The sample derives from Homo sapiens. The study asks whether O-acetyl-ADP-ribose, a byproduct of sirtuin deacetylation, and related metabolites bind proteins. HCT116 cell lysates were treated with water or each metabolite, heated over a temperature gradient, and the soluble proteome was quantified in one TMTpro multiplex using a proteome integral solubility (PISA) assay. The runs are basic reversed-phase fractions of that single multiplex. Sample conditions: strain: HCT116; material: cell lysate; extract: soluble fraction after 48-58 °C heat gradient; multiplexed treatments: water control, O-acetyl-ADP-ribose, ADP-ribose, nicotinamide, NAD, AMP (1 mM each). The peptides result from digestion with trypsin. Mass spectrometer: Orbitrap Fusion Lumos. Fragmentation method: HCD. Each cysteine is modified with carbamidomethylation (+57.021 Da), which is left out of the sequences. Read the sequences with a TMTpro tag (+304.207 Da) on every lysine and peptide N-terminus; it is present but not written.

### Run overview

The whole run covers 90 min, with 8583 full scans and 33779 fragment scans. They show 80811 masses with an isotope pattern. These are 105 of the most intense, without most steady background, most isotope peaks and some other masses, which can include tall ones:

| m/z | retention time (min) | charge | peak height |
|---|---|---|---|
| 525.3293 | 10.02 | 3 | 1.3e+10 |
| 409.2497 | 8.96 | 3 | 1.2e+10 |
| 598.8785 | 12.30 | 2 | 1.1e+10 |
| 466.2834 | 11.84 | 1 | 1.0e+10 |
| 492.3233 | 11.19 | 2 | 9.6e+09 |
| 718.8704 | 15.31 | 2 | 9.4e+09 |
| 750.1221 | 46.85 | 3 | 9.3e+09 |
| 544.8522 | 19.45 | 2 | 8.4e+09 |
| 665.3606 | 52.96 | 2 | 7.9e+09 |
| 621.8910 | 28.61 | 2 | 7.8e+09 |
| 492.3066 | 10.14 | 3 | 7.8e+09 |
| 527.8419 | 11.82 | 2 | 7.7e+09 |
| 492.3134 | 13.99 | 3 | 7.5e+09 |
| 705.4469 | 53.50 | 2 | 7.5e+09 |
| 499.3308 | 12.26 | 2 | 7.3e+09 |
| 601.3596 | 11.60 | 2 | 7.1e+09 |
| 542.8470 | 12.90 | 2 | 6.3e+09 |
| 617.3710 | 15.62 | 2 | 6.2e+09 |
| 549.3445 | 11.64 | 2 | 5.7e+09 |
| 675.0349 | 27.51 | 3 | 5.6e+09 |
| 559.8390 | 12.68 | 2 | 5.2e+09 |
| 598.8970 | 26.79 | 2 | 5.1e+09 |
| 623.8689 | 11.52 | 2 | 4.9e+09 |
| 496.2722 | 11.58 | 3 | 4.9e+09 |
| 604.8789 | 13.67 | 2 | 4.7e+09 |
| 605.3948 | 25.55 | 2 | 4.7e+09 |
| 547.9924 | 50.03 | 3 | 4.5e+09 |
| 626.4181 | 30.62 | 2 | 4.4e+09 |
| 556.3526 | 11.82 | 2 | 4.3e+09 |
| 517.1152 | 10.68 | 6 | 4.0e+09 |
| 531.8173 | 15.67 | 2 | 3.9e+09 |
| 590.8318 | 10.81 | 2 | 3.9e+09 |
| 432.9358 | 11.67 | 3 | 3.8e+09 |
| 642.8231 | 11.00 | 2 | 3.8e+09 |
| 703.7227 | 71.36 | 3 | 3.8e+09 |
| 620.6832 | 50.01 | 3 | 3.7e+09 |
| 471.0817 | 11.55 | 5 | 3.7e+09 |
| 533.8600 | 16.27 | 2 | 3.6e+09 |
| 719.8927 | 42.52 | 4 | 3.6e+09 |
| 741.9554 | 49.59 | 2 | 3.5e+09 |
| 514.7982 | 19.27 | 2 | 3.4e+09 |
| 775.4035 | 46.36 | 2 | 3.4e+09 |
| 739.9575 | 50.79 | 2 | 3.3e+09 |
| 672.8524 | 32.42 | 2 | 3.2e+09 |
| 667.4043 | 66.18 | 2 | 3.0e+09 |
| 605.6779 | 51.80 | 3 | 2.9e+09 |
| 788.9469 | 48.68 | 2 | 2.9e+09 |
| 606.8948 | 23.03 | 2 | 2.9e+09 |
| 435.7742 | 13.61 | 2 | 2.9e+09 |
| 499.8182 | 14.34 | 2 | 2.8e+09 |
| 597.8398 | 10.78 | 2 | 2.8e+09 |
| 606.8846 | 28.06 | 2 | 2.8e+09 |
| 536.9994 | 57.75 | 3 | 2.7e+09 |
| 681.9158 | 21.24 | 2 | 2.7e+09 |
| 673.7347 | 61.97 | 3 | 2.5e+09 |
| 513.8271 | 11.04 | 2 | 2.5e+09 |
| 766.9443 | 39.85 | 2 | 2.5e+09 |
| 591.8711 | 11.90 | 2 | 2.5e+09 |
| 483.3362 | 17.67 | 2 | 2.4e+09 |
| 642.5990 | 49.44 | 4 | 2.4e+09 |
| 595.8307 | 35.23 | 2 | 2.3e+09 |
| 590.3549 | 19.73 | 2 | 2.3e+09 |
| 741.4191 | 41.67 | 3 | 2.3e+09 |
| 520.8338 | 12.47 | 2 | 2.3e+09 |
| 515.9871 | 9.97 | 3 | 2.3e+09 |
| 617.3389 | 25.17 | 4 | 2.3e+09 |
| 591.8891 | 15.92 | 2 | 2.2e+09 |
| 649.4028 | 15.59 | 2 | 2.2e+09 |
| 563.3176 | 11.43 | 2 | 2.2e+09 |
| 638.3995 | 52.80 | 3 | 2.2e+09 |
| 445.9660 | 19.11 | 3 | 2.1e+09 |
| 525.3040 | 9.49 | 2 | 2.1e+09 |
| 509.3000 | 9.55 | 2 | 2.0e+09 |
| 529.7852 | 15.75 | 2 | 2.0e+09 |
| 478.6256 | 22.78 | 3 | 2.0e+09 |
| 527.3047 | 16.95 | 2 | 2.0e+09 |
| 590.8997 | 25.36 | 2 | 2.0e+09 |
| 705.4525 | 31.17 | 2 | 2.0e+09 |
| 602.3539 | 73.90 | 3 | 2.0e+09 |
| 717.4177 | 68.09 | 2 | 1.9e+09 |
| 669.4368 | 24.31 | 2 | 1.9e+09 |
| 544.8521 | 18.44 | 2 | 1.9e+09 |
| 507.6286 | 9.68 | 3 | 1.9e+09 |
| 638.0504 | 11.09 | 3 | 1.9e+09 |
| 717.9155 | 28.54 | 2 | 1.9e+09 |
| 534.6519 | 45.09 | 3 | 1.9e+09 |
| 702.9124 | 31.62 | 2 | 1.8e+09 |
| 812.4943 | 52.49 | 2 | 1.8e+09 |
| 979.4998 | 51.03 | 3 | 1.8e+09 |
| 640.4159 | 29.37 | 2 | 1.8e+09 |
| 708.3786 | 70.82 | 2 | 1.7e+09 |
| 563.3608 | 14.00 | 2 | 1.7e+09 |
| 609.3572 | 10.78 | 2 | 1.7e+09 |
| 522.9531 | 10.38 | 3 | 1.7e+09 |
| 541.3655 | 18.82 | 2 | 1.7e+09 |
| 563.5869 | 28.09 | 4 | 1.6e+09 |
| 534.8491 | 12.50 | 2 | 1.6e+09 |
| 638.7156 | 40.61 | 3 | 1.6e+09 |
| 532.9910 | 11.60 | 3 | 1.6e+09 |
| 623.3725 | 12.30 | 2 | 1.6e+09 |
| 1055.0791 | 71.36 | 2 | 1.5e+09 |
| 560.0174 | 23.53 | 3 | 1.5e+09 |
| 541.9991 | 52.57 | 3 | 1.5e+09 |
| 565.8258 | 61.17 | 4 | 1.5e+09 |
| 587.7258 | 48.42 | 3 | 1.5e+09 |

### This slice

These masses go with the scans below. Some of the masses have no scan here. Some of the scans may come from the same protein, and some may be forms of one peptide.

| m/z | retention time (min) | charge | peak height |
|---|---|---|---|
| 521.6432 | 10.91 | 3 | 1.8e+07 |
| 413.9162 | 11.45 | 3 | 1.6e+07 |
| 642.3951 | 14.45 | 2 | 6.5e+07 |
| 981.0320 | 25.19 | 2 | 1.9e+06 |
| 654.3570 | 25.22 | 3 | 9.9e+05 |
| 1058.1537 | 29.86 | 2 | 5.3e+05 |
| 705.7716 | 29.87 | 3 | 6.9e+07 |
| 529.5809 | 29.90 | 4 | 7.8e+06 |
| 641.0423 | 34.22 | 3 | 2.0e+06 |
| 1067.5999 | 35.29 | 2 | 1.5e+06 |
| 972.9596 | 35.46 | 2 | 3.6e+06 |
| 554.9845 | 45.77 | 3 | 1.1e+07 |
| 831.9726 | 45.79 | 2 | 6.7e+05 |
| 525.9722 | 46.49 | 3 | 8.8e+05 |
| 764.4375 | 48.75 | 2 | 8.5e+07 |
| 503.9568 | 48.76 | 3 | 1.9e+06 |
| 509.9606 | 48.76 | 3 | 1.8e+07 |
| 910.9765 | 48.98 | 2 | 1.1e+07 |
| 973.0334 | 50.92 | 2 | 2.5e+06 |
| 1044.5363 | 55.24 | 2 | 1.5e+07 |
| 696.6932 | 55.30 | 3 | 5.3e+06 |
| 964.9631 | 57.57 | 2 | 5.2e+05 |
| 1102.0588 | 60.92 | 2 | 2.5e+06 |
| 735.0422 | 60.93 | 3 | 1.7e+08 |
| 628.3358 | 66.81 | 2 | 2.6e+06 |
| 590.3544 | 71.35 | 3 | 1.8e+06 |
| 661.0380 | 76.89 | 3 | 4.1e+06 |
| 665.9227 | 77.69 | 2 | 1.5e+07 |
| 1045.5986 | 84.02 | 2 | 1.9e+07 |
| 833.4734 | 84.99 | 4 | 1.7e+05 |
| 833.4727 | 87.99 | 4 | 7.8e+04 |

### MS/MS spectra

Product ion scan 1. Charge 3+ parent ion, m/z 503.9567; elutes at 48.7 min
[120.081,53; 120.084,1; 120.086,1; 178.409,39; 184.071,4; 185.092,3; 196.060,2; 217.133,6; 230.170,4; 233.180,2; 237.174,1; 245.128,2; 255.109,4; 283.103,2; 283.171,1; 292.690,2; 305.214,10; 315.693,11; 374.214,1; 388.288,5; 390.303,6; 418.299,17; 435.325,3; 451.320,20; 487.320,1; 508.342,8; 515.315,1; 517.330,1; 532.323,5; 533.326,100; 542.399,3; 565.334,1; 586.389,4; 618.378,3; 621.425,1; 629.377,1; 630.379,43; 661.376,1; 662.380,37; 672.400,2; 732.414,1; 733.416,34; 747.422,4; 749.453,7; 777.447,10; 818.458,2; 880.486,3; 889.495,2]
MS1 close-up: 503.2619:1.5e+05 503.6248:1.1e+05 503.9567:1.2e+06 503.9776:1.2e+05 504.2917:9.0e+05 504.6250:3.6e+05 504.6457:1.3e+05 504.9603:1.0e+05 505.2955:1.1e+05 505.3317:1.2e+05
Potential peptides:
- LDPFAD[Dehydrated]GGK	90%
Source protein: Splicing factor 3B subunit 1 (SF3B1, O75533)
Interpreted peaks:
  533.326 b2+
  120.081 immonium F
  630.379 b3+
  662.380 y4+
  733.416 y5+
  451.320 y1+
  418.299 b1+
  777.447 b4+
  305.214 intact tag
  508.342 y2+
  749.453 a4+
  390.303 a1+
  217.133 int. PF-CO
  880.486 y6+
  283.103 int. AD[Dehydrated]GG
  245.128 int. PF
  515.315 b2-H2O+

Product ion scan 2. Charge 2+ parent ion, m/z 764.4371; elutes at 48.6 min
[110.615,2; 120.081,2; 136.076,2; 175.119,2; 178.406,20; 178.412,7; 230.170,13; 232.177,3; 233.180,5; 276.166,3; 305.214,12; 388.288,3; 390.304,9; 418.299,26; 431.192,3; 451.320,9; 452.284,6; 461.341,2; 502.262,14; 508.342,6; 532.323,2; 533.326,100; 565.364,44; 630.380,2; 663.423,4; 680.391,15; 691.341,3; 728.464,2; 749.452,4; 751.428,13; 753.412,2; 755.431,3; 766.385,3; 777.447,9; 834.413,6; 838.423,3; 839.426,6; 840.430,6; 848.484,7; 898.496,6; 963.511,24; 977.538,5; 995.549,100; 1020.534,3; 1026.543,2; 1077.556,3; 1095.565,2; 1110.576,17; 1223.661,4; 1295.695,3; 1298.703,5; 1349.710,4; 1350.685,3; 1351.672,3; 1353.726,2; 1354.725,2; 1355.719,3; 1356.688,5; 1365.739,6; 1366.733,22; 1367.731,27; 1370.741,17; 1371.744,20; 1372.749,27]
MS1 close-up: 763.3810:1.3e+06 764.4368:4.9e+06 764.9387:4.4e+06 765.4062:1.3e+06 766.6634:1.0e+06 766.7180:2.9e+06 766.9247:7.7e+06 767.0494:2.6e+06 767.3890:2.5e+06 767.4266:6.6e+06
Compared with scan 1, the neutral mass is about 18.01 Da heavier. The peaks in common include scan 1's b1+, b2+, b3+, b4+, y1+ and y2+. Moved by the same mass: scan 1's y4+ to 680.391, y5+ to 751.428, y6+ to 898.496.
Potential peptides:
- LDPFADGGK	99%
Source protein: Splicing factor 3B subunit 1 (SF3B1, O75533)
Interpreted peaks:
  533.326 b2+
  995.549 y7+
  565.364 y3+
  418.299 b1+
  963.511 b6+
  1110.576 y8+
  680.391 y4+
  751.428 y5+
  305.214 intact tag
  451.320 y1+
  390.304 a1+
  777.447 b4+
  848.484 b5+
  508.342 y2+
  898.496 y6+
  977.538 y7-H2O+
  749.452 a4+
  1077.556 b8+
  755.431 parent-H2O++
  431.192 int. DPFA
  1020.534 b7+
  630.380 b3+
  120.081 immonium F

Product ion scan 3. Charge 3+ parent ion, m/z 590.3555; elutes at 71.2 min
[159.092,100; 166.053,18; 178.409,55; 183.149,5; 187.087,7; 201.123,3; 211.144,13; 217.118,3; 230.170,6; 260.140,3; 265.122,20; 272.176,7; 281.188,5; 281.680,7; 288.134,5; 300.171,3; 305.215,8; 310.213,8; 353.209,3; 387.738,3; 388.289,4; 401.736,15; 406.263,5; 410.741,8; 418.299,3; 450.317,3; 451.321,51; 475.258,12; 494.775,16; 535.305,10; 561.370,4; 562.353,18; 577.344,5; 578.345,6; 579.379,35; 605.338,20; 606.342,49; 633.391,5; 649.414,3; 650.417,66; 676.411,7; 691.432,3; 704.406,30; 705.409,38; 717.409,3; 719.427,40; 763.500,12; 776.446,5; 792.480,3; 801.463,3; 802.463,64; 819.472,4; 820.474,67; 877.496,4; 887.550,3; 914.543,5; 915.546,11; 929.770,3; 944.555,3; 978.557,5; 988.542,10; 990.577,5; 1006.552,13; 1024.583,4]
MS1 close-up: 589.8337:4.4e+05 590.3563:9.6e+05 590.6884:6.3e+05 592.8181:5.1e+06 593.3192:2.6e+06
Potential peptides:
- TEALTWLAQK	99%
Source protein: Alpha-2-macroglobulin (A2M, Q7SIH1, Bos taurus), a common contaminant
Interpreted peaks:
  159.092 immonium W
  820.474 b5+
  650.417 y3+
  802.463 b5-H2O+
  451.321 y1+
  606.342 b3+
  719.427 b4+
  579.379 y2+
  562.353 y2-NH3+
  1006.552 b6+
  763.500 y4+
  988.542 b6-H2O+
  535.305 b2+
  305.215 intact tag
  272.176 int. WL-CO
  281.680 y2-NH3++
  578.345 a3+
  978.557 a6+
  288.134 int. TW
  633.391 y3-NH3+
  406.263 b1+
  561.370 y2-H2O+
  260.140 int. TW-CO
  792.480 a5+
  691.432 a4+
  300.171 int. WL

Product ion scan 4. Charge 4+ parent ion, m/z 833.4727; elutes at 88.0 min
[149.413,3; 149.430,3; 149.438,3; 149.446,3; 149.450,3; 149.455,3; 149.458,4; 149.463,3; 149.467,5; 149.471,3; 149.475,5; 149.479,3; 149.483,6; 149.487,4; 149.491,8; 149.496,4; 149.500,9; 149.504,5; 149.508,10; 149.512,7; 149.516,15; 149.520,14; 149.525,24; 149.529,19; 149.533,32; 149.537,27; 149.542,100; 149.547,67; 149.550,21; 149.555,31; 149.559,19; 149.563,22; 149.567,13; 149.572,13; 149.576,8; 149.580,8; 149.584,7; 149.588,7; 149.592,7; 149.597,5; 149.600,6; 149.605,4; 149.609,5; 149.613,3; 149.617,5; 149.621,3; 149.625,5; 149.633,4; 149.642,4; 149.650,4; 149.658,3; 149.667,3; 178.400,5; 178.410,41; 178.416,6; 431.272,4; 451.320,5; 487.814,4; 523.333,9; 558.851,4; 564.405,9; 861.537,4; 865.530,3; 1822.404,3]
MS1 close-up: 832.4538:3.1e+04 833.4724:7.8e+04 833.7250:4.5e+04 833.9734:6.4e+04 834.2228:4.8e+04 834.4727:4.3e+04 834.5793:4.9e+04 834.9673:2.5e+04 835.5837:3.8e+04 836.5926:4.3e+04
Potential peptides:
- TISALAIAALAEAATPYGIESFDSVLK	60%
Source protein: Splicing factor 3B subunit 1 (SF3B1, O75533), if the peptide is right
Interpreted peaks:
  564.405 y2+
  451.320 y1+
  861.537 b6+
  865.530 y5+

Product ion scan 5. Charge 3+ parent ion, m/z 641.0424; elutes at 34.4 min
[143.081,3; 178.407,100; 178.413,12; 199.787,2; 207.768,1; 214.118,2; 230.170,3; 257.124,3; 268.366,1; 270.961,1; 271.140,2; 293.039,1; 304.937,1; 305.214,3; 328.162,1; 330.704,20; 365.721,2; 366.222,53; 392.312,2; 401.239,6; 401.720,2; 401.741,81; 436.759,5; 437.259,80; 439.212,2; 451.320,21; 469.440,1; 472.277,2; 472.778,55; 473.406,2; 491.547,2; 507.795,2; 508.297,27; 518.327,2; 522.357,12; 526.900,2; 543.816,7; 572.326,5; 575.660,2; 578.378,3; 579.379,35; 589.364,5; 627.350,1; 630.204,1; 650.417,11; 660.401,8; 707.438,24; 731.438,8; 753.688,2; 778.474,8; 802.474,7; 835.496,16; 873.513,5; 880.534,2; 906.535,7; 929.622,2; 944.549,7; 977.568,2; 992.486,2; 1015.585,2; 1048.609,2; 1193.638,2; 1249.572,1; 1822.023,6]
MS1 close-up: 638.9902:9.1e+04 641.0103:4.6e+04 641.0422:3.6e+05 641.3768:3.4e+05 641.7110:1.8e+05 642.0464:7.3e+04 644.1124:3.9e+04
Potential peptides:
- AAAAAAAAAAAGAGAGAK	99%
Source protein: Solute carrier family 12 member 2 (SLC12A2, P55011)
Interpreted peaks:
  579.379 y3+
  707.438 y5+
  451.320 y1+
  835.496 y7+
  522.357 y2+
  650.417 y4+
  660.401 b5+
  778.474 y6+
  731.438 b6+
  906.535 y8+
  802.474 b7+
  944.549 b9+
  589.364 b4+
  873.513 b8+
  257.124 int. AGAG
  305.214 intact tag
  977.568 y9+
  1015.585 b10+
  271.140 int. AAAG
  214.118 int. AAA
  518.327 b3+
  1048.609 y10+

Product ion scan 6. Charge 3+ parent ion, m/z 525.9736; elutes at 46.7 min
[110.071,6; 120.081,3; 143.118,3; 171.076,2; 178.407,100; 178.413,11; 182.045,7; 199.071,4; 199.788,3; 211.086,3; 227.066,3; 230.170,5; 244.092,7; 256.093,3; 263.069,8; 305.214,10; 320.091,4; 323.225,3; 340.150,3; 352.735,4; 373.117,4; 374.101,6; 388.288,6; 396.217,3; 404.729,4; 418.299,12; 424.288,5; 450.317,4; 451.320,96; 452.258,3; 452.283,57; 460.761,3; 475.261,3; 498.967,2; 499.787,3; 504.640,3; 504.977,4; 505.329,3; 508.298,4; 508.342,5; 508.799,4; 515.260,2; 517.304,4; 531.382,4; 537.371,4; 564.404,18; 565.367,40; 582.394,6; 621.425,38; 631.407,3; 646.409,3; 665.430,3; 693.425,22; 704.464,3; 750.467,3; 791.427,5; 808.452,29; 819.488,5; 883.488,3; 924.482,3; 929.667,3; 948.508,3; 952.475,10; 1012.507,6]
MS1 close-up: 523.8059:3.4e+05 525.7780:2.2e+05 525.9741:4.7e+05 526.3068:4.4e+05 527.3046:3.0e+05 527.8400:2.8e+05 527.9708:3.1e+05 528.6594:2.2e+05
Potential peptides:
- FLQDM[Oxidation]GLK	99%
Source protein: Alpha-2-macroglobulin (A2M, Q7SIH1, Bos taurus), a common contaminant
Interpreted peaks:
  451.320 y1+
  452.283 b1+
  565.367 b2+
  621.425 y3+
  808.452 b4+
  693.425 b3+
  564.404 y2+
  305.214 intact tag
  263.069 int. DM[Oxidation]
  244.092 int. QD
  1012.507 b6+
  424.288 a1+
  791.427 b4-NH3+
  819.488 y5-CH4SO+
  537.371 a2+
  320.091 int. DM[Oxidation]G
  504.977 parent-CH4SO+++ 13C
  704.464 y4-CH4SO+
  120.081 immonium F
  883.488 y5+
  948.508 b6-CH4SO+
  504.640 parent-CH4SO+++
  665.430 a3+

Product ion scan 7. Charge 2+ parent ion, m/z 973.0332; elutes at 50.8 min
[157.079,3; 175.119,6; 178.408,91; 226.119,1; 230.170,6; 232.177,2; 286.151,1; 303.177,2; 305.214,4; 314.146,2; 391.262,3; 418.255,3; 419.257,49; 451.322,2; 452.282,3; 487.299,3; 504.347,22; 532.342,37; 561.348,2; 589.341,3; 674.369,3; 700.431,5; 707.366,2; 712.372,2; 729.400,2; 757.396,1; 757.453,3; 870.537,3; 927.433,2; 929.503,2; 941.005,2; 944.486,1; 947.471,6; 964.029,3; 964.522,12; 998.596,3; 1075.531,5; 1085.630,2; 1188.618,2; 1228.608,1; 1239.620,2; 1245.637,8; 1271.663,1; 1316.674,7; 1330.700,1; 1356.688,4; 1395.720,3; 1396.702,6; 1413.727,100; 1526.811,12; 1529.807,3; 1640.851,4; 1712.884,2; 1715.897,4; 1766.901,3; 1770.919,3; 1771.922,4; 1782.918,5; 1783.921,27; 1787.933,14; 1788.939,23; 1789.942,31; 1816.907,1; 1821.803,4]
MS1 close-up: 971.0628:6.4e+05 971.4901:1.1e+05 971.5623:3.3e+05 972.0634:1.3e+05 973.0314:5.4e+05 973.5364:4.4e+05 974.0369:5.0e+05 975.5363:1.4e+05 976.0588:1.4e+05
Potential peptides:
- NIPAGLQSMNQALQR	99%
Source protein: Rab-like protein 6 (RABL6, Q3YEC7)
Interpreted peaks:
  1413.727 y13+
  419.257 b1+
  532.342 b2+
  504.347 a2+
  964.522 parent-NH3++
  1526.811 y14+
  1245.637 y11+
  1316.674 y12+
  1396.702 y13-NH3+
  947.471 y8+
  175.119 y1+
  1075.531 y9+
  700.431 b4+
  305.214 intact tag
  998.596 b7+
  870.537 b6+
  964.029 parent-H2O++
  391.262 a1+
  757.453 b5+
  1529.807 b12+
  1395.720 y13-H2O+
  487.299 y4+
  712.372 y6-NH3+
  1188.618 y10+
  303.177 y2+
  1085.630 b8+
  707.366 y13++
  314.146 int. NQA
  729.400 y6+
  286.151 y2-NH3+
  1228.608 y11-NH3+
  226.119 int. PAG
  1330.700 b10+

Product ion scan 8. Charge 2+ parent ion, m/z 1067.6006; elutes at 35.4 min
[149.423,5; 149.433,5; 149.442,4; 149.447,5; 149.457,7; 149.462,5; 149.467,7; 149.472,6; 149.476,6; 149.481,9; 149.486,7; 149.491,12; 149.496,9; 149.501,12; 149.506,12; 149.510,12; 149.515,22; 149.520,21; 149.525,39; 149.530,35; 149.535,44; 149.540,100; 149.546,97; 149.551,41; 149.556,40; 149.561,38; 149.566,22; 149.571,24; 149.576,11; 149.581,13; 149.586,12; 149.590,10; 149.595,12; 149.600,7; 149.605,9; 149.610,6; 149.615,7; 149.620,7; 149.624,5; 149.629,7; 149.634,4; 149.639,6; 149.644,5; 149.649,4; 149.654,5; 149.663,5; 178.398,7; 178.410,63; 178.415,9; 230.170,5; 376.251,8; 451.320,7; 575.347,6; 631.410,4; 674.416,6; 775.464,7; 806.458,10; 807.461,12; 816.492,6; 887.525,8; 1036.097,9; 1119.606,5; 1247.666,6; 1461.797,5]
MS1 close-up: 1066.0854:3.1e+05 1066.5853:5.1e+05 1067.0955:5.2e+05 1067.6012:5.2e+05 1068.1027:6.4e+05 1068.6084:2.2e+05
Potential peptides:
- AAQVTIQSSGTFSTK	90%
Source protein: Alpha-2-macroglobulin (A2M, Q7SIH1, Bos taurus), a common contaminant
Interpreted peaks:
  887.525 y5+
  376.251 b1+
  775.464 b5+
  451.320 y1+
  575.347 b3+
  674.416 b4+

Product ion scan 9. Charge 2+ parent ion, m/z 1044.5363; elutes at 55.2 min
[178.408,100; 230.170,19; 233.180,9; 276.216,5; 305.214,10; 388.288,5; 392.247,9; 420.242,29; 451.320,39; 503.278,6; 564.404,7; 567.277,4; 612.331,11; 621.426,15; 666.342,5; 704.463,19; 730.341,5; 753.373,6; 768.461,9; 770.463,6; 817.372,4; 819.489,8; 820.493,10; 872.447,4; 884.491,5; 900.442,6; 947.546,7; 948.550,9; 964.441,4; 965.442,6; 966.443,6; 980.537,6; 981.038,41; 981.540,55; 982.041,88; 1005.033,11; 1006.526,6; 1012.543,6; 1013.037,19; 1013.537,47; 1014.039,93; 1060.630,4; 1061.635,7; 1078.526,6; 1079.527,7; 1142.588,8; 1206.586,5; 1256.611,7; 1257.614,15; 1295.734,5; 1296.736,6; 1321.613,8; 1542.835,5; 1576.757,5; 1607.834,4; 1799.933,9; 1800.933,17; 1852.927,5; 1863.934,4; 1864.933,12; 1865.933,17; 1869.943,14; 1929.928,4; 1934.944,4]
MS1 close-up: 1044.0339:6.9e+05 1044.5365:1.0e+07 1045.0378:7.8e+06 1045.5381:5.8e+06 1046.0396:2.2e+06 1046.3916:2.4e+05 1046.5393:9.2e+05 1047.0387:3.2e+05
Relative to scan 6, this peptide measures about 512.16 Da heavier. Recurring here: scan 6's y1+, y2+ and y3+. Moved by the same mass: that scan's b1+ to 964.441 (b5+ here).
Potential peptides:
- DM[Oxidation]YSFLQDM[Oxidation]GLK	90%
Source protein: Alpha-2-macroglobulin (A2M, Q7SIH1, Bos taurus), a common contaminant
Interpreted peaks:
  451.320 y1+
  420.242 b1+
  704.463 y4-CH4SO+
  621.426 y3+
  305.214 intact tag
  392.247 a1+
  768.461 y4+
  819.489 y5-CH4SO+
  1256.611 b8-CH4SO+
  564.404 y2+
  947.546 y6-CH4SO+
  503.278 b2-CH4SO+
  1012.543 parent-CH4SO++
  900.442 b5-CH4SO+
  753.373 b4-CH4SO+
  666.342 b3-CH4SO+
  730.341 b3+
  964.441 b5+
  817.372 b4+
  567.277 b2+
  1060.630 y7-CH4SO+

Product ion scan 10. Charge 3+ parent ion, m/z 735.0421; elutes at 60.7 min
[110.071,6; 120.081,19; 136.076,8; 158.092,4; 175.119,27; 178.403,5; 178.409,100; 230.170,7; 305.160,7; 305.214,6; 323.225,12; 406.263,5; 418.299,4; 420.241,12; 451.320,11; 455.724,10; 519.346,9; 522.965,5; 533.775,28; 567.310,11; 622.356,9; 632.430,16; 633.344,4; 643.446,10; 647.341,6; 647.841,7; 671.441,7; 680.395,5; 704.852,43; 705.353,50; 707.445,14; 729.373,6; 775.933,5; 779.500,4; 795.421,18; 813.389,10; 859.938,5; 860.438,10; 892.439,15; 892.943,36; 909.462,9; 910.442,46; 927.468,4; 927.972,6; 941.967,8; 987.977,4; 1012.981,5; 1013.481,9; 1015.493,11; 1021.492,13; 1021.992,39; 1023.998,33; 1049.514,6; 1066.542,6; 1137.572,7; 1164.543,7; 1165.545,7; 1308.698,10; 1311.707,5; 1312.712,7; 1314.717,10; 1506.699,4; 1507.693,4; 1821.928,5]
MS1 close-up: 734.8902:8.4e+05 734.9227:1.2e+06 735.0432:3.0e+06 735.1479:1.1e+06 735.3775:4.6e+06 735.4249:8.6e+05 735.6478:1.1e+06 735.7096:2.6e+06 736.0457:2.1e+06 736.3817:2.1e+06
Potential peptides:
- DFIDNLDRPPGSSYFR	99%
Source protein: Rab-like protein 6 (RABL6, Q3YEC7)
Interpreted peaks:
  705.353 y12++ 13C
  910.442 y8+
  704.852 y12++
  533.775 y9++
  175.119 y1+
  120.081 immonium F
  795.421 b4+
  892.439 y15++
  420.241 b1+
  567.310 b2+
  813.389 y7+
  455.724 y8++
  909.462 b5+
  136.076 immonium Y
  647.841 b8++ 13C
  1137.572 b7+
  305.160 y2-NH3+
  1165.545 y10-NH3+ 13C
  1164.543 y10-NH3+
  647.341 b8++
  1049.514 y9-NH3+
  729.373 parent-NH3+++
  1066.542 y9+
  305.214 intact tag
  680.395 b3+
  859.938 b13++
  158.092 y1-NH3+
  1507.693 y13-NH3+ 13C
  1506.699 y13-NH3+

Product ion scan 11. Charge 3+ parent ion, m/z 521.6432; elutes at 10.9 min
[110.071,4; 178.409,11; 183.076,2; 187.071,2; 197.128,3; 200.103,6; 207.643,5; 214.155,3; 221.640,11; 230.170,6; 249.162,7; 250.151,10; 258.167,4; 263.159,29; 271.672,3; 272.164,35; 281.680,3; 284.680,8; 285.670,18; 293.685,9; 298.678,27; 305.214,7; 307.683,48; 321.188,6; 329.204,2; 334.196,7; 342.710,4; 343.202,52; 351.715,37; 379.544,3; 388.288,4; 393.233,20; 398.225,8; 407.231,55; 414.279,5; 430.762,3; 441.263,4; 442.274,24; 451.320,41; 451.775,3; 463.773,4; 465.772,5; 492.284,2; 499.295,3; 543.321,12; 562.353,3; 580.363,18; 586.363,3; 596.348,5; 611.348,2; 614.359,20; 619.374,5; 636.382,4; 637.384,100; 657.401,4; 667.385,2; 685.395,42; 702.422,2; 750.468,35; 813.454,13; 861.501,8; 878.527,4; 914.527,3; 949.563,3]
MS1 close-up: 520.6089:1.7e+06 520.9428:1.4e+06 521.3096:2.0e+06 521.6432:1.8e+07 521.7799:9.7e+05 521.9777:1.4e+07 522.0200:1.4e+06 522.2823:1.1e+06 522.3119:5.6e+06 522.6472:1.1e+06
Potential peptides:
- HTAAQLGEK	99%
Source protein: Solute carrier family 12 member 2 (SLC12A2, P55011)
Interpreted peaks:
  637.384 y3+
  407.231 b5++
  343.202 b4++
  307.683 b3++
  685.395 b4+
  451.320 y1+
  750.468 y4+
  272.164 b2++
  263.159 b2-H2O++
  298.678 b3-H2O++
  442.274 b1+
  614.359 b3+
  580.363 y2+
  813.454 b5+
  543.321 b2+
  221.640 b1++
  861.501 y5-NH3+
  398.225 b5-H2O++
  305.214 intact tag
  334.196 b4-H2O++
  200.103 int. AQ
  596.348 b3-H2O+
  619.374 y3-H2O+
  414.279 a1+
  463.773 b6++
  878.527 y5+
  110.071 immonium H
  657.401 a4+
  430.762 y5-H2O++
  281.680 y2-H2O++
  562.353 y2-H2O+
  949.563 y6+
  586.363 a3+
  187.071 int. GE
  667.385 b4-H2O+
  492.284 b7++

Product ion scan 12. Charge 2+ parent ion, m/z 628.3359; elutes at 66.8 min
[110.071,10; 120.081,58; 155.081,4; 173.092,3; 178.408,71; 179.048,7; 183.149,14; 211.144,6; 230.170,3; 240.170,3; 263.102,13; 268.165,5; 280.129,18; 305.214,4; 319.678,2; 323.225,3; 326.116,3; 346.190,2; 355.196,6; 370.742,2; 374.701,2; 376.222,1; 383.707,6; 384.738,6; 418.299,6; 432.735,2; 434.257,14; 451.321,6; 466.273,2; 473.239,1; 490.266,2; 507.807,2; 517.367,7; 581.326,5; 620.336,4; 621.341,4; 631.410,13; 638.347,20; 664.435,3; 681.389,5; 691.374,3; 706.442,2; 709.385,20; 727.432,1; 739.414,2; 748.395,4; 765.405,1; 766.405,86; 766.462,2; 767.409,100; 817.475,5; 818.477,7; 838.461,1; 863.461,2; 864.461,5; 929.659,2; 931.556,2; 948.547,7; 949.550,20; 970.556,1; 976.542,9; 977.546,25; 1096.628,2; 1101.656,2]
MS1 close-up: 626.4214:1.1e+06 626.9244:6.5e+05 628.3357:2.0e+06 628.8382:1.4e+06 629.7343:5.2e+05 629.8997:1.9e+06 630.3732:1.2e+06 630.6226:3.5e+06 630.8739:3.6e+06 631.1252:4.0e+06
Potential peptides:
- EFGAGPLFN	99%
Source protein: Splicing factor 3B subunit 1 (SF3B1, O75533)
Interpreted peaks:
  766.405 b5+
  120.081 immonium F
  638.347 b3+
  709.385 b4+
  280.129 y2+
  434.257 b1+
  263.102 y2-NH3+
  976.542 b7+
  948.547 a7+
  681.389 a4+
  581.326 b2+
  268.165 int. GPL
  305.214 intact tag
  620.336 b3-H2O+
  748.395 b5-H2O+
  691.374 b4-H2O+
  863.461 b6+
  490.266 y4+
  473.239 y4-NH3+

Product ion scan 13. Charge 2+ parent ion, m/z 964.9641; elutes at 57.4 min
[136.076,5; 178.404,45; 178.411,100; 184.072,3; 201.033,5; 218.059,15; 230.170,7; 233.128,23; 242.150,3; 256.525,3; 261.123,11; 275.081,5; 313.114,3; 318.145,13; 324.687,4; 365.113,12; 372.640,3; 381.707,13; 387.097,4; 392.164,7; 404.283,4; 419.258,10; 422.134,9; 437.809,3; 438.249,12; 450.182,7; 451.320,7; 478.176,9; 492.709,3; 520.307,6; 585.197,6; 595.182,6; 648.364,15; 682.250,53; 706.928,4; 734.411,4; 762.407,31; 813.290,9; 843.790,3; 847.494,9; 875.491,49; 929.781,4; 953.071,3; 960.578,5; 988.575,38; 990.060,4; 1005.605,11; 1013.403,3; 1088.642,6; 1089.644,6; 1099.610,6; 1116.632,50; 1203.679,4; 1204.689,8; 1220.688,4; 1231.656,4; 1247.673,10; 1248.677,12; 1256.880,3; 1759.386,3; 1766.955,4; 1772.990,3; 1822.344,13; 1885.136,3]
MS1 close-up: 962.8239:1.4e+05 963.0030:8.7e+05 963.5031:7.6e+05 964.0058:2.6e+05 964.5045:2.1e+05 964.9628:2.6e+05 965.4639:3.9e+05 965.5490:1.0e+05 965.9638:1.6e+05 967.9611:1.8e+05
Potential peptides:
- NTQNLLQMPYGCGE	99%
Source protein: Alpha-2-macroglobulin (A2M, Q7SIH1, Bos taurus), a common contaminant
Interpreted peaks:
  682.250 y6+
  1116.632 b7+
  875.491 b5+
  988.575 b6+
  762.407 b4+
  233.128 int. PY-CO
  218.059 int. GC
  648.364 b3+
  318.145 int. PYG
  1248.677 b8+ 13C
  365.113 y3+
  261.123 int. PY
  419.258 b1+
  1247.673 b8+
  847.494 a5+
  813.290 y7+
  478.176 int. PYGC
  422.134 y4+
  392.164 int. MPY
  585.197 y5+
  1089.644 a7+ 13C
  1088.642 a7+
  520.307 b2+
  1099.610 b7-NH3+
  136.076 immonium Y
  960.578 a6+
  275.081 int. GCG
  734.411 a4+
  242.150 int. LQ

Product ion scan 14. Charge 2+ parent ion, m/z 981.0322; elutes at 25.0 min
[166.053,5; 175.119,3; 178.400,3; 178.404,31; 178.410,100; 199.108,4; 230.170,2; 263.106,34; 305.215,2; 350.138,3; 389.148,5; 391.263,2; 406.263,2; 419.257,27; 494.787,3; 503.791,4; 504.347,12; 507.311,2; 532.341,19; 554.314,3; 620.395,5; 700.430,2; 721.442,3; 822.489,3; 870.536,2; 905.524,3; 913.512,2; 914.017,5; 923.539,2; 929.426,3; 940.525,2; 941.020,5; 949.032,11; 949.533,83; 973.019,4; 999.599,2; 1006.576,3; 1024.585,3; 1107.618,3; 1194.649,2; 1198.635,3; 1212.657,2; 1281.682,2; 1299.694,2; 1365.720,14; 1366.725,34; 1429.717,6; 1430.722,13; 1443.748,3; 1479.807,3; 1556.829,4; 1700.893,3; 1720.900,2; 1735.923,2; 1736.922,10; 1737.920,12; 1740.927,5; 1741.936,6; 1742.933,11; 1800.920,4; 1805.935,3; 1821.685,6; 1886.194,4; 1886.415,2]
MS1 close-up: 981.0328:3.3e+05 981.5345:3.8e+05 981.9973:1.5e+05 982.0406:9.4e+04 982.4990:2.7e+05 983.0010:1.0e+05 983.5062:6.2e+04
Relative to scan 7, this peptide measures about 16.00 Da heavier. Recurring here: that scan's b1+, b2+, b4+, b6+ and y1+. Shifted by that mass: that scan's y13+ to 1429.717.
Potential peptides:
- NIPAGLQSM[Oxidation]NQALQR	90%
Source protein: Rab-like protein 6 (RABL6, Q3YEC7)
Interpreted peaks:
  419.257 b1+
  532.341 b2+
  1365.720 y13-CH4SO+
  504.347 a2+
  949.032 parent-CH4SO++
  1429.717 y13+
  175.119 y1+
  391.263 a1+
  700.430 b4+
  870.536 b6+
  305.215 intact tag

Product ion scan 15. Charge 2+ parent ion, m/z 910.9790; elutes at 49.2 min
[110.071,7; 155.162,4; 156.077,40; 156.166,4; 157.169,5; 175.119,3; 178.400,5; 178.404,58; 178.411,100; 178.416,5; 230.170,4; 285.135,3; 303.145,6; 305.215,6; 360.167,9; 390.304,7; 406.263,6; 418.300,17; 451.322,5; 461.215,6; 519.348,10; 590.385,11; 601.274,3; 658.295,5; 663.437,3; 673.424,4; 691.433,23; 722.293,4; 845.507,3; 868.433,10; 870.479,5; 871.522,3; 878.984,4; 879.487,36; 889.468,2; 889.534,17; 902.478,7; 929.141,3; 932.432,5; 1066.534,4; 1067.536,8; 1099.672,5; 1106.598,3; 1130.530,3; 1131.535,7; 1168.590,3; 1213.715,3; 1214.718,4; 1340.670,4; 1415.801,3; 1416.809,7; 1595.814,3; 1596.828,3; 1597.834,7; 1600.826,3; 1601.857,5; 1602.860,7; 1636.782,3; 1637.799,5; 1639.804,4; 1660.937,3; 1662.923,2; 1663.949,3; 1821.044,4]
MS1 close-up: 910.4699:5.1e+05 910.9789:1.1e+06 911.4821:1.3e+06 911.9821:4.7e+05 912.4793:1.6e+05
Potential peptides:
- LTATPTPLGGM[Oxidation]TGFH	99%
Source protein: Splicing factor 3B subunit 1 (SF3B1, O75533)
Interpreted peaks:
  156.077 y1+
  691.433 b4+
  418.300 b1+
  889.534 b6+
  590.385 b3+
  868.433 y9-CH4SO+
  519.348 b2+
  360.167 y3+
  110.071 immonium H
  390.304 a1+
  303.145 y2+
  461.215 y4+
  305.215 intact tag
  932.432 y9+
  658.295 y7-CH4SO+
  1099.672 b8+
  1066.534 y11-CH4SO+
  722.293 y7+
  878.984 parent-CH4SO++
  673.424 b4-H2O+
  663.437 a4+
  1130.530 y11+
  285.135 y2-H2O+
  601.274 y6-CH4SO+
  1213.715 b10+
  871.522 b6-H2O+

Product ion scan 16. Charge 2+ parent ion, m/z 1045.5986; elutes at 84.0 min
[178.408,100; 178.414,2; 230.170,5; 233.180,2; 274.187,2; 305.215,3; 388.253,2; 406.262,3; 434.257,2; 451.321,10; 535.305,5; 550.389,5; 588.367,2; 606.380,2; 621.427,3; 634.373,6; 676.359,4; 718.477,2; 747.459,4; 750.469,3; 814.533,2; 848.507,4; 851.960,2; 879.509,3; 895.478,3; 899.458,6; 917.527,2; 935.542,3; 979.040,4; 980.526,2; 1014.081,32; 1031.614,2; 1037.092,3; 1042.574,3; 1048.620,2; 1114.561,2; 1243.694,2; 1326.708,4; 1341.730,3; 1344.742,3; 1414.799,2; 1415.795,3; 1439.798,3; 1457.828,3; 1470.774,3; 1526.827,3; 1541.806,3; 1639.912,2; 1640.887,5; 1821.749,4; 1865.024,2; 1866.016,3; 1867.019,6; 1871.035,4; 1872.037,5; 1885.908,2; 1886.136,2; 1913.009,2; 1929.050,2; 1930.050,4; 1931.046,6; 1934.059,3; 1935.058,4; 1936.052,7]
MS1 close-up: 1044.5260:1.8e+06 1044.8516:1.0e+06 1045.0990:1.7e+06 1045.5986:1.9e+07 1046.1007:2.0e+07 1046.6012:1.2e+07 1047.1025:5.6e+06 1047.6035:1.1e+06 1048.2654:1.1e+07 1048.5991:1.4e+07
Potential peptides:
- TEVLTSLYEEAVK	99%
Source protein: Alpha-2-macroglobulin (A2M, Q7SIH1, Bos taurus), a common contaminant
Interpreted peaks:
  451.321 y1+
  634.373 b3+
  550.389 y2+
  535.305 b2+
  747.459 b4+
  848.507 b5+
  1326.708 y9-NH3+
  621.427 y3+
  1037.092 parent-NH3++
  305.215 intact tag
  935.542 b6+
  406.262 b1+
  1439.798 y10-NH3+
  750.469 y4+
  879.509 y5+
  1042.574 y6+
  606.380 a3+
  1048.620 b7+
  917.527 b6-H2O+

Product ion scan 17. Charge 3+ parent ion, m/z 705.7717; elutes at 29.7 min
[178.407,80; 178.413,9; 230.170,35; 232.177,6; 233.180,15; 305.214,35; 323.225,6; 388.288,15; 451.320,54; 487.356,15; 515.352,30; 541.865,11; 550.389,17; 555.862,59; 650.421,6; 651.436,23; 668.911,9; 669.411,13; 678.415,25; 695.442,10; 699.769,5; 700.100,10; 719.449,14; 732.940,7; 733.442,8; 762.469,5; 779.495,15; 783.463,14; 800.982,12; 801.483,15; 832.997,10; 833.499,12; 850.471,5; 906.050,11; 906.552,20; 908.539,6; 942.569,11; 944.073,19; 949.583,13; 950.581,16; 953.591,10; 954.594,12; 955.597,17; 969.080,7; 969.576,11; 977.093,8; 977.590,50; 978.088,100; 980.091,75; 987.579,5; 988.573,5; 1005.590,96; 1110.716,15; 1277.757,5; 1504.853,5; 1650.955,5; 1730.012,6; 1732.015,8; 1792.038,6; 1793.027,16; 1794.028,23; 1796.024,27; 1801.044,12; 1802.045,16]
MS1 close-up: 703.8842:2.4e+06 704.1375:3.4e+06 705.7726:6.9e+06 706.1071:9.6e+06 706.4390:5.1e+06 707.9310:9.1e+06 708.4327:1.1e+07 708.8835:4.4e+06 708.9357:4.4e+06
Potential peptides:
- PIYKPEQTVK	99%
Source protein: Alpha-2-macroglobulin (A2M, Q7SIH1, Bos taurus), a common contaminant
Interpreted peaks:
  1005.590 y6+
  555.862 b4++
  451.320 y1+
  305.214 intact tag
  515.352 b2+
  678.415 b3+
  651.436 y3+
  550.389 y2+
  801.483 y8++ 13C
  487.356 a2+
  1110.716 b4+
  779.495 y4+
  719.449 y7++
  783.463 b8++
  669.411 b6++ 13C
  800.982 y8++
  833.499 b9++ 13C
  700.100 parent-NH3+++
  832.997 b9++
  668.911 b6++
  733.442 b7++ 13C
  732.940 b7++
  908.539 y5+
  650.421 a3+
  762.469 y4-NH3+
  988.573 y6-NH3+
  987.579 y6-H2O+
  699.769 parent-H2O+++

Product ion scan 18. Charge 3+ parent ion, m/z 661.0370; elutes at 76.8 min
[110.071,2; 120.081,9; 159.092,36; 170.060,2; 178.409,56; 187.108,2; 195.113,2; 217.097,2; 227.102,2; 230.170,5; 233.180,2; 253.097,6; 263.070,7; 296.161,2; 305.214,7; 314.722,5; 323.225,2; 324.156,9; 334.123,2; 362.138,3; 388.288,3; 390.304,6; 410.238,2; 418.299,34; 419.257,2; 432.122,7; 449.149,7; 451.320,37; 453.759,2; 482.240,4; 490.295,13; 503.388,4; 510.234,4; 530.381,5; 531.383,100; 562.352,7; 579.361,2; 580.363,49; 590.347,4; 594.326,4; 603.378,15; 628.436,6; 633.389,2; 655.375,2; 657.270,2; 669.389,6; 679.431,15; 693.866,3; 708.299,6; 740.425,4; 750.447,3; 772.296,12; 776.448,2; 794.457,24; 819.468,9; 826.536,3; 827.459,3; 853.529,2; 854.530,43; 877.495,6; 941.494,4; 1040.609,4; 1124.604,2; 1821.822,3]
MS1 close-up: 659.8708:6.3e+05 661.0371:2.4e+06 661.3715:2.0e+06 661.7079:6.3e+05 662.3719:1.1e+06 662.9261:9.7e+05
Potential peptides:
- LLPPEWM[Oxidation]DVEK	99%
Source protein: DNA replication complex GINS protein PSF2 (GINS2, Q9Y248)
Interpreted peaks:
  531.383 b2+
  580.363 y2+
  854.530 b5+
  451.320 y1+
  159.092 immonium W
  418.299 b1+
  794.457 y4+
  679.431 y3+
  772.296 int. PPEWM[Oxidation]D
  324.156 int. PPE
  305.214 intact tag
  562.352 y2-H2O+
  263.070 int. M[Oxidation]D
  449.149 int. WM[Oxidation]D
  390.304 a1+
  877.495 y5-CH4SO+
  628.436 b3+
  510.234 int. PPEW
  941.494 y5+
  503.388 a2+
  1040.609 b6+
  826.536 a5+
  362.138 int. M[Oxidation]DV
  334.123 int. WM[Oxidation]
  657.270 int. PPEWM[Oxidation]
  776.448 y4-H2O+
  195.113 int. PP
  227.102 int. PE

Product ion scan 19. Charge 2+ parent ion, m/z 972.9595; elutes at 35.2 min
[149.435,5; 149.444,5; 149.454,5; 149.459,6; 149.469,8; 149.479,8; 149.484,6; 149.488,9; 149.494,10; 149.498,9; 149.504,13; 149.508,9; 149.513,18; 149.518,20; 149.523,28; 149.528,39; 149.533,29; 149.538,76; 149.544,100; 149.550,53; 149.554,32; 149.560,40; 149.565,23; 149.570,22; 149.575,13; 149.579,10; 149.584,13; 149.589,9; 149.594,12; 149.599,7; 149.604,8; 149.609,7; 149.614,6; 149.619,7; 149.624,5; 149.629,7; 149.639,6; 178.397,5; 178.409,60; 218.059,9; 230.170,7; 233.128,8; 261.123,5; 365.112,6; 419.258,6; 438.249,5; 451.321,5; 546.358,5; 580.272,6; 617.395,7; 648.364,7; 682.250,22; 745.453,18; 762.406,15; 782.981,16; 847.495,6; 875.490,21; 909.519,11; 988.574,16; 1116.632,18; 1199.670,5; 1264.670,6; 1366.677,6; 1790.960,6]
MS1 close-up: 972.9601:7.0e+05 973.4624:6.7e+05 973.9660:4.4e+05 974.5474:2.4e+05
Relative to scan 13, the neutral mass is about 15.99 Da heavier. Shared peaks include scan 13's b1+, b3+, b4+, b5+, b6+, b7+, y3+ and y6+.
Potential peptides:
- NTQNLLQM[Oxidation]PYGCGE	90%
Source protein: Alpha-2-macroglobulin (A2M, Q7SIH1, Bos taurus), a common contaminant
Interpreted peaks:
  682.250 y6+
  875.490 b5+
  1116.632 b7+
  988.574 b6+
  762.406 b4+
  648.364 b3+
  419.258 b1+
  365.112 y3+
  847.495 a5+
  1199.670 b8-CH4SO+

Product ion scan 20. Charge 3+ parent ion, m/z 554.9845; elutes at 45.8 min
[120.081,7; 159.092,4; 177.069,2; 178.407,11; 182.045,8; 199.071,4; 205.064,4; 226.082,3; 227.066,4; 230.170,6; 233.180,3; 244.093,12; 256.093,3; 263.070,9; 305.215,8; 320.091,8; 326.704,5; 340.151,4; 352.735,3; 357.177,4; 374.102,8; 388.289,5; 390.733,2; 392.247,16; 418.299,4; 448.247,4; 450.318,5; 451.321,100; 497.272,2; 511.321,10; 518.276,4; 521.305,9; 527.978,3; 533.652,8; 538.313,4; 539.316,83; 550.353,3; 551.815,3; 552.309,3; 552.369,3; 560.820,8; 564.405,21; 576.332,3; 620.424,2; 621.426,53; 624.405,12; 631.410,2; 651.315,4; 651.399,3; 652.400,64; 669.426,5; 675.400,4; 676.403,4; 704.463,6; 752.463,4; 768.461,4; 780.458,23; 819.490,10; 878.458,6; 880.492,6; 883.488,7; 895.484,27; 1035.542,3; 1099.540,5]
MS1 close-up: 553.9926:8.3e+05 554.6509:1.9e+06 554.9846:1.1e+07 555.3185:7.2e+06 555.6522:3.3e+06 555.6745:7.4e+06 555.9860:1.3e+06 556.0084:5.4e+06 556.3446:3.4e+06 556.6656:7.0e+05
Against scan 6, this peptide measures about 87.03 Da heavier. Recurring here: that scan's y1+, y2+, y3+ and y5+. Moved by the same mass: scan 6's b1+ to 539.316 (b2+ here), b2+ to 652.400 (b3+ here), b3+ to 780.458 (b4+ here), b4+ to 895.484 (b5+ here), b6+ to 1099.540 (b7+ here).
Potential peptides:
- SFLQDM[Oxidation]GLK	99%
Source protein: Alpha-2-macroglobulin (A2M, Q7SIH1, Bos taurus), a common contaminant
Interpreted peaks:
  451.321 y1+
  539.316 b2+
  652.400 b3+
  621.426 y3+
  895.484 b5+
  780.458 b4+
  564.405 y2+
  392.247 b1+
  624.405 a3+
  244.093 int. QD
  819.490 y5-CH4SO+
  511.321 a2+
  263.070 int. DM[Oxidation]
  521.305 b2-H2O+
  533.652 parent-CH4SO+++
  320.091 int. DM[Oxidation]G
  305.215 intact tag
  120.081 immonium F
  883.488 y5+
  878.458 b5-NH3+
  704.463 y4-CH4SO+
  1099.540 b7+
  768.461 y4+
  357.177 int. LQD
  752.463 a4+
  205.064 int. M[Oxidation]G
  1035.542 b7-CH4SO+
  177.069 int. M[Oxidation]G-CO
  497.272 y6-H2O++

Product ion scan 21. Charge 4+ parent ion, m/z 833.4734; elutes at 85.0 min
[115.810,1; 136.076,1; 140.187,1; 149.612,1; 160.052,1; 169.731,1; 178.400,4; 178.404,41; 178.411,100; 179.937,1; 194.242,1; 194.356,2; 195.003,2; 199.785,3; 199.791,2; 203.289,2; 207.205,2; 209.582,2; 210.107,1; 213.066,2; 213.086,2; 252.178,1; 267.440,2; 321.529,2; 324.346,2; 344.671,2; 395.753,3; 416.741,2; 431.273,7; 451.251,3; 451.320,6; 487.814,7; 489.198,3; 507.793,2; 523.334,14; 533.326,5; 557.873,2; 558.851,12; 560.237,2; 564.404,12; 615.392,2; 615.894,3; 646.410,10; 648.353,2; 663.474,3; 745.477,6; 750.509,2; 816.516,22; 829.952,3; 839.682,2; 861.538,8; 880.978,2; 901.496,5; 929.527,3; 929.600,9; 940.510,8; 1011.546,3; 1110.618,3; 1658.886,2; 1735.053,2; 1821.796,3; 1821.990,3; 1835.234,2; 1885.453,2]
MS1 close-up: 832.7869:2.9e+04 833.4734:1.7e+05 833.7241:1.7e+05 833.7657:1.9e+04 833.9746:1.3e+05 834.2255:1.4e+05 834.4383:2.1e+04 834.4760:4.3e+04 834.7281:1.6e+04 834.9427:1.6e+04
Potential peptides:
- TISALAIAALAEAATPYGIESFDSVLK	60%
Source protein: Splicing factor 3B subunit 1 (SF3B1, O75533), if the peptide is right
Interpreted peaks:
  564.404 y2+
  861.538 b6+
  451.320 y1+
  829.952 y12++
  663.474 y3+
  750.509 y4+
  1658.886 y12+
  136.076 immonium Y

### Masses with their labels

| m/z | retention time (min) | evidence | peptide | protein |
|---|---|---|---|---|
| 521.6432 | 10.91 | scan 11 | HTAAQLGEK | SLC12A2 |
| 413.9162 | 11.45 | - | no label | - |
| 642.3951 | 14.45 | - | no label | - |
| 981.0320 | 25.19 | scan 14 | NIPAGLQSM[Oxidation]NQALQR | RABL6 |
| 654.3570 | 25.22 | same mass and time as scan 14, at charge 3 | NIPAGLQSM[Oxidation]NQALQR | RABL6 |
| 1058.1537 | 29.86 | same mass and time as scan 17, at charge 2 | PIYKPEQTVK | A2M of Bos taurus, a contaminant |
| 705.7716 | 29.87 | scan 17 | PIYKPEQTVK | A2M of Bos taurus, a contaminant |
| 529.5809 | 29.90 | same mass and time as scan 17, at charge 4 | PIYKPEQTVK | A2M of Bos taurus, a contaminant |
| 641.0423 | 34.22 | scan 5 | AAAAAAAAAAAGAGAGAK | SLC12A2 |
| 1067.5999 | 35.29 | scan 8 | AAQVTIQSSGTFSTK | A2M of Bos taurus, a contaminant |
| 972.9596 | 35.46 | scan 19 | NTQNLLQM[Oxidation]PYGCGE | A2M of Bos taurus, a contaminant |
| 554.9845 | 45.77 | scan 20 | SFLQDM[Oxidation]GLK | A2M of Bos taurus, a contaminant |
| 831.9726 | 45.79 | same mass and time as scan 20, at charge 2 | SFLQDM[Oxidation]GLK | A2M of Bos taurus, a contaminant |
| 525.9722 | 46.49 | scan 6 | FLQDM[Oxidation]GLK | A2M of Bos taurus, a contaminant |
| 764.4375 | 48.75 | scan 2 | LDPFADGGK | SF3B1 |
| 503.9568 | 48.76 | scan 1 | LDPFAD[Dehydrated]GGK | SF3B1 |
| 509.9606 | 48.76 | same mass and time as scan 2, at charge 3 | LDPFADGGK | SF3B1 |
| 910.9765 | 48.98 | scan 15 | LTATPTPLGGM[Oxidation]TGFH | SF3B1 |
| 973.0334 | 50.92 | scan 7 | NIPAGLQSMNQALQR | RABL6 |
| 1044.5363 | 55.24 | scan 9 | DM[Oxidation]YSFLQDM[Oxidation]GLK | A2M of Bos taurus, a contaminant |
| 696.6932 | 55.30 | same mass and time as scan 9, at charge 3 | DM[Oxidation]YSFLQDM[Oxidation]GLK | A2M of Bos taurus, a contaminant |
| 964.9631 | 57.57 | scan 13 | NTQNLLQMPYGCGE | A2M of Bos taurus, a contaminant |
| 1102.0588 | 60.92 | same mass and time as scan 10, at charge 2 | DFIDNLDRPPGSSYFR | RABL6 |
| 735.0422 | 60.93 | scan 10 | DFIDNLDRPPGSSYFR | RABL6 |
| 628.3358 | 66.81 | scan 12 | EFGAGPLFN | SF3B1 |
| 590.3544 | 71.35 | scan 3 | TEALTWLAQK | A2M of Bos taurus, a contaminant |
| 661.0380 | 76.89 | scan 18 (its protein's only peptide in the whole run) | LLPPEWM[Oxidation]DVEK | GINS2 (rests on one peptide) |
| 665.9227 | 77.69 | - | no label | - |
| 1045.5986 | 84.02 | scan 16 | TEVLTSLYEEAVK | A2M of Bos taurus, a contaminant |
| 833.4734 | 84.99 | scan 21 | TISALAIAALAEAATPYGIESFDSVLK (uncertain) | SF3B1, if the peptide is right |
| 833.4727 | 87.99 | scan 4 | TISALAIAALAEAATPYGIESFDSVLK (uncertain) | SF3B1, if the peptide is right |

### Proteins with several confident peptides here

- Scans 1, 2, 12 and 15: 3 peptides of Splicing factor 3B subunit 1 (SF3B1, O75533). These scans cover residues 133-141, 431-445 and 525-533 of its 1304 residues. Scans 4 and 21 may belong here too.
- Scans 3, 6, 8, 9, 13, 16, 17, 19 and 20: 8 peptides of Alpha-2-macroglobulin (A2M, Q7SIH1, Bos taurus), a common contaminant. These scans cover residues 136-145, 667-678, 998-1011, 1101-1110, 1201-1213 and 1312-1326 of its 1510 residues.
- Scans 5 and 11: 2 peptides of Solute carrier family 12 member 2 (SLC12A2, P55011). These scans cover residues 97-114 and 229-237 of its 1212 residues.
- Scans 7, 10 and 14: 2 peptides of Rab-like protein 6 (RABL6, Q3YEC7). These scans cover residues 20-34 and 193-208 of its 729 residues.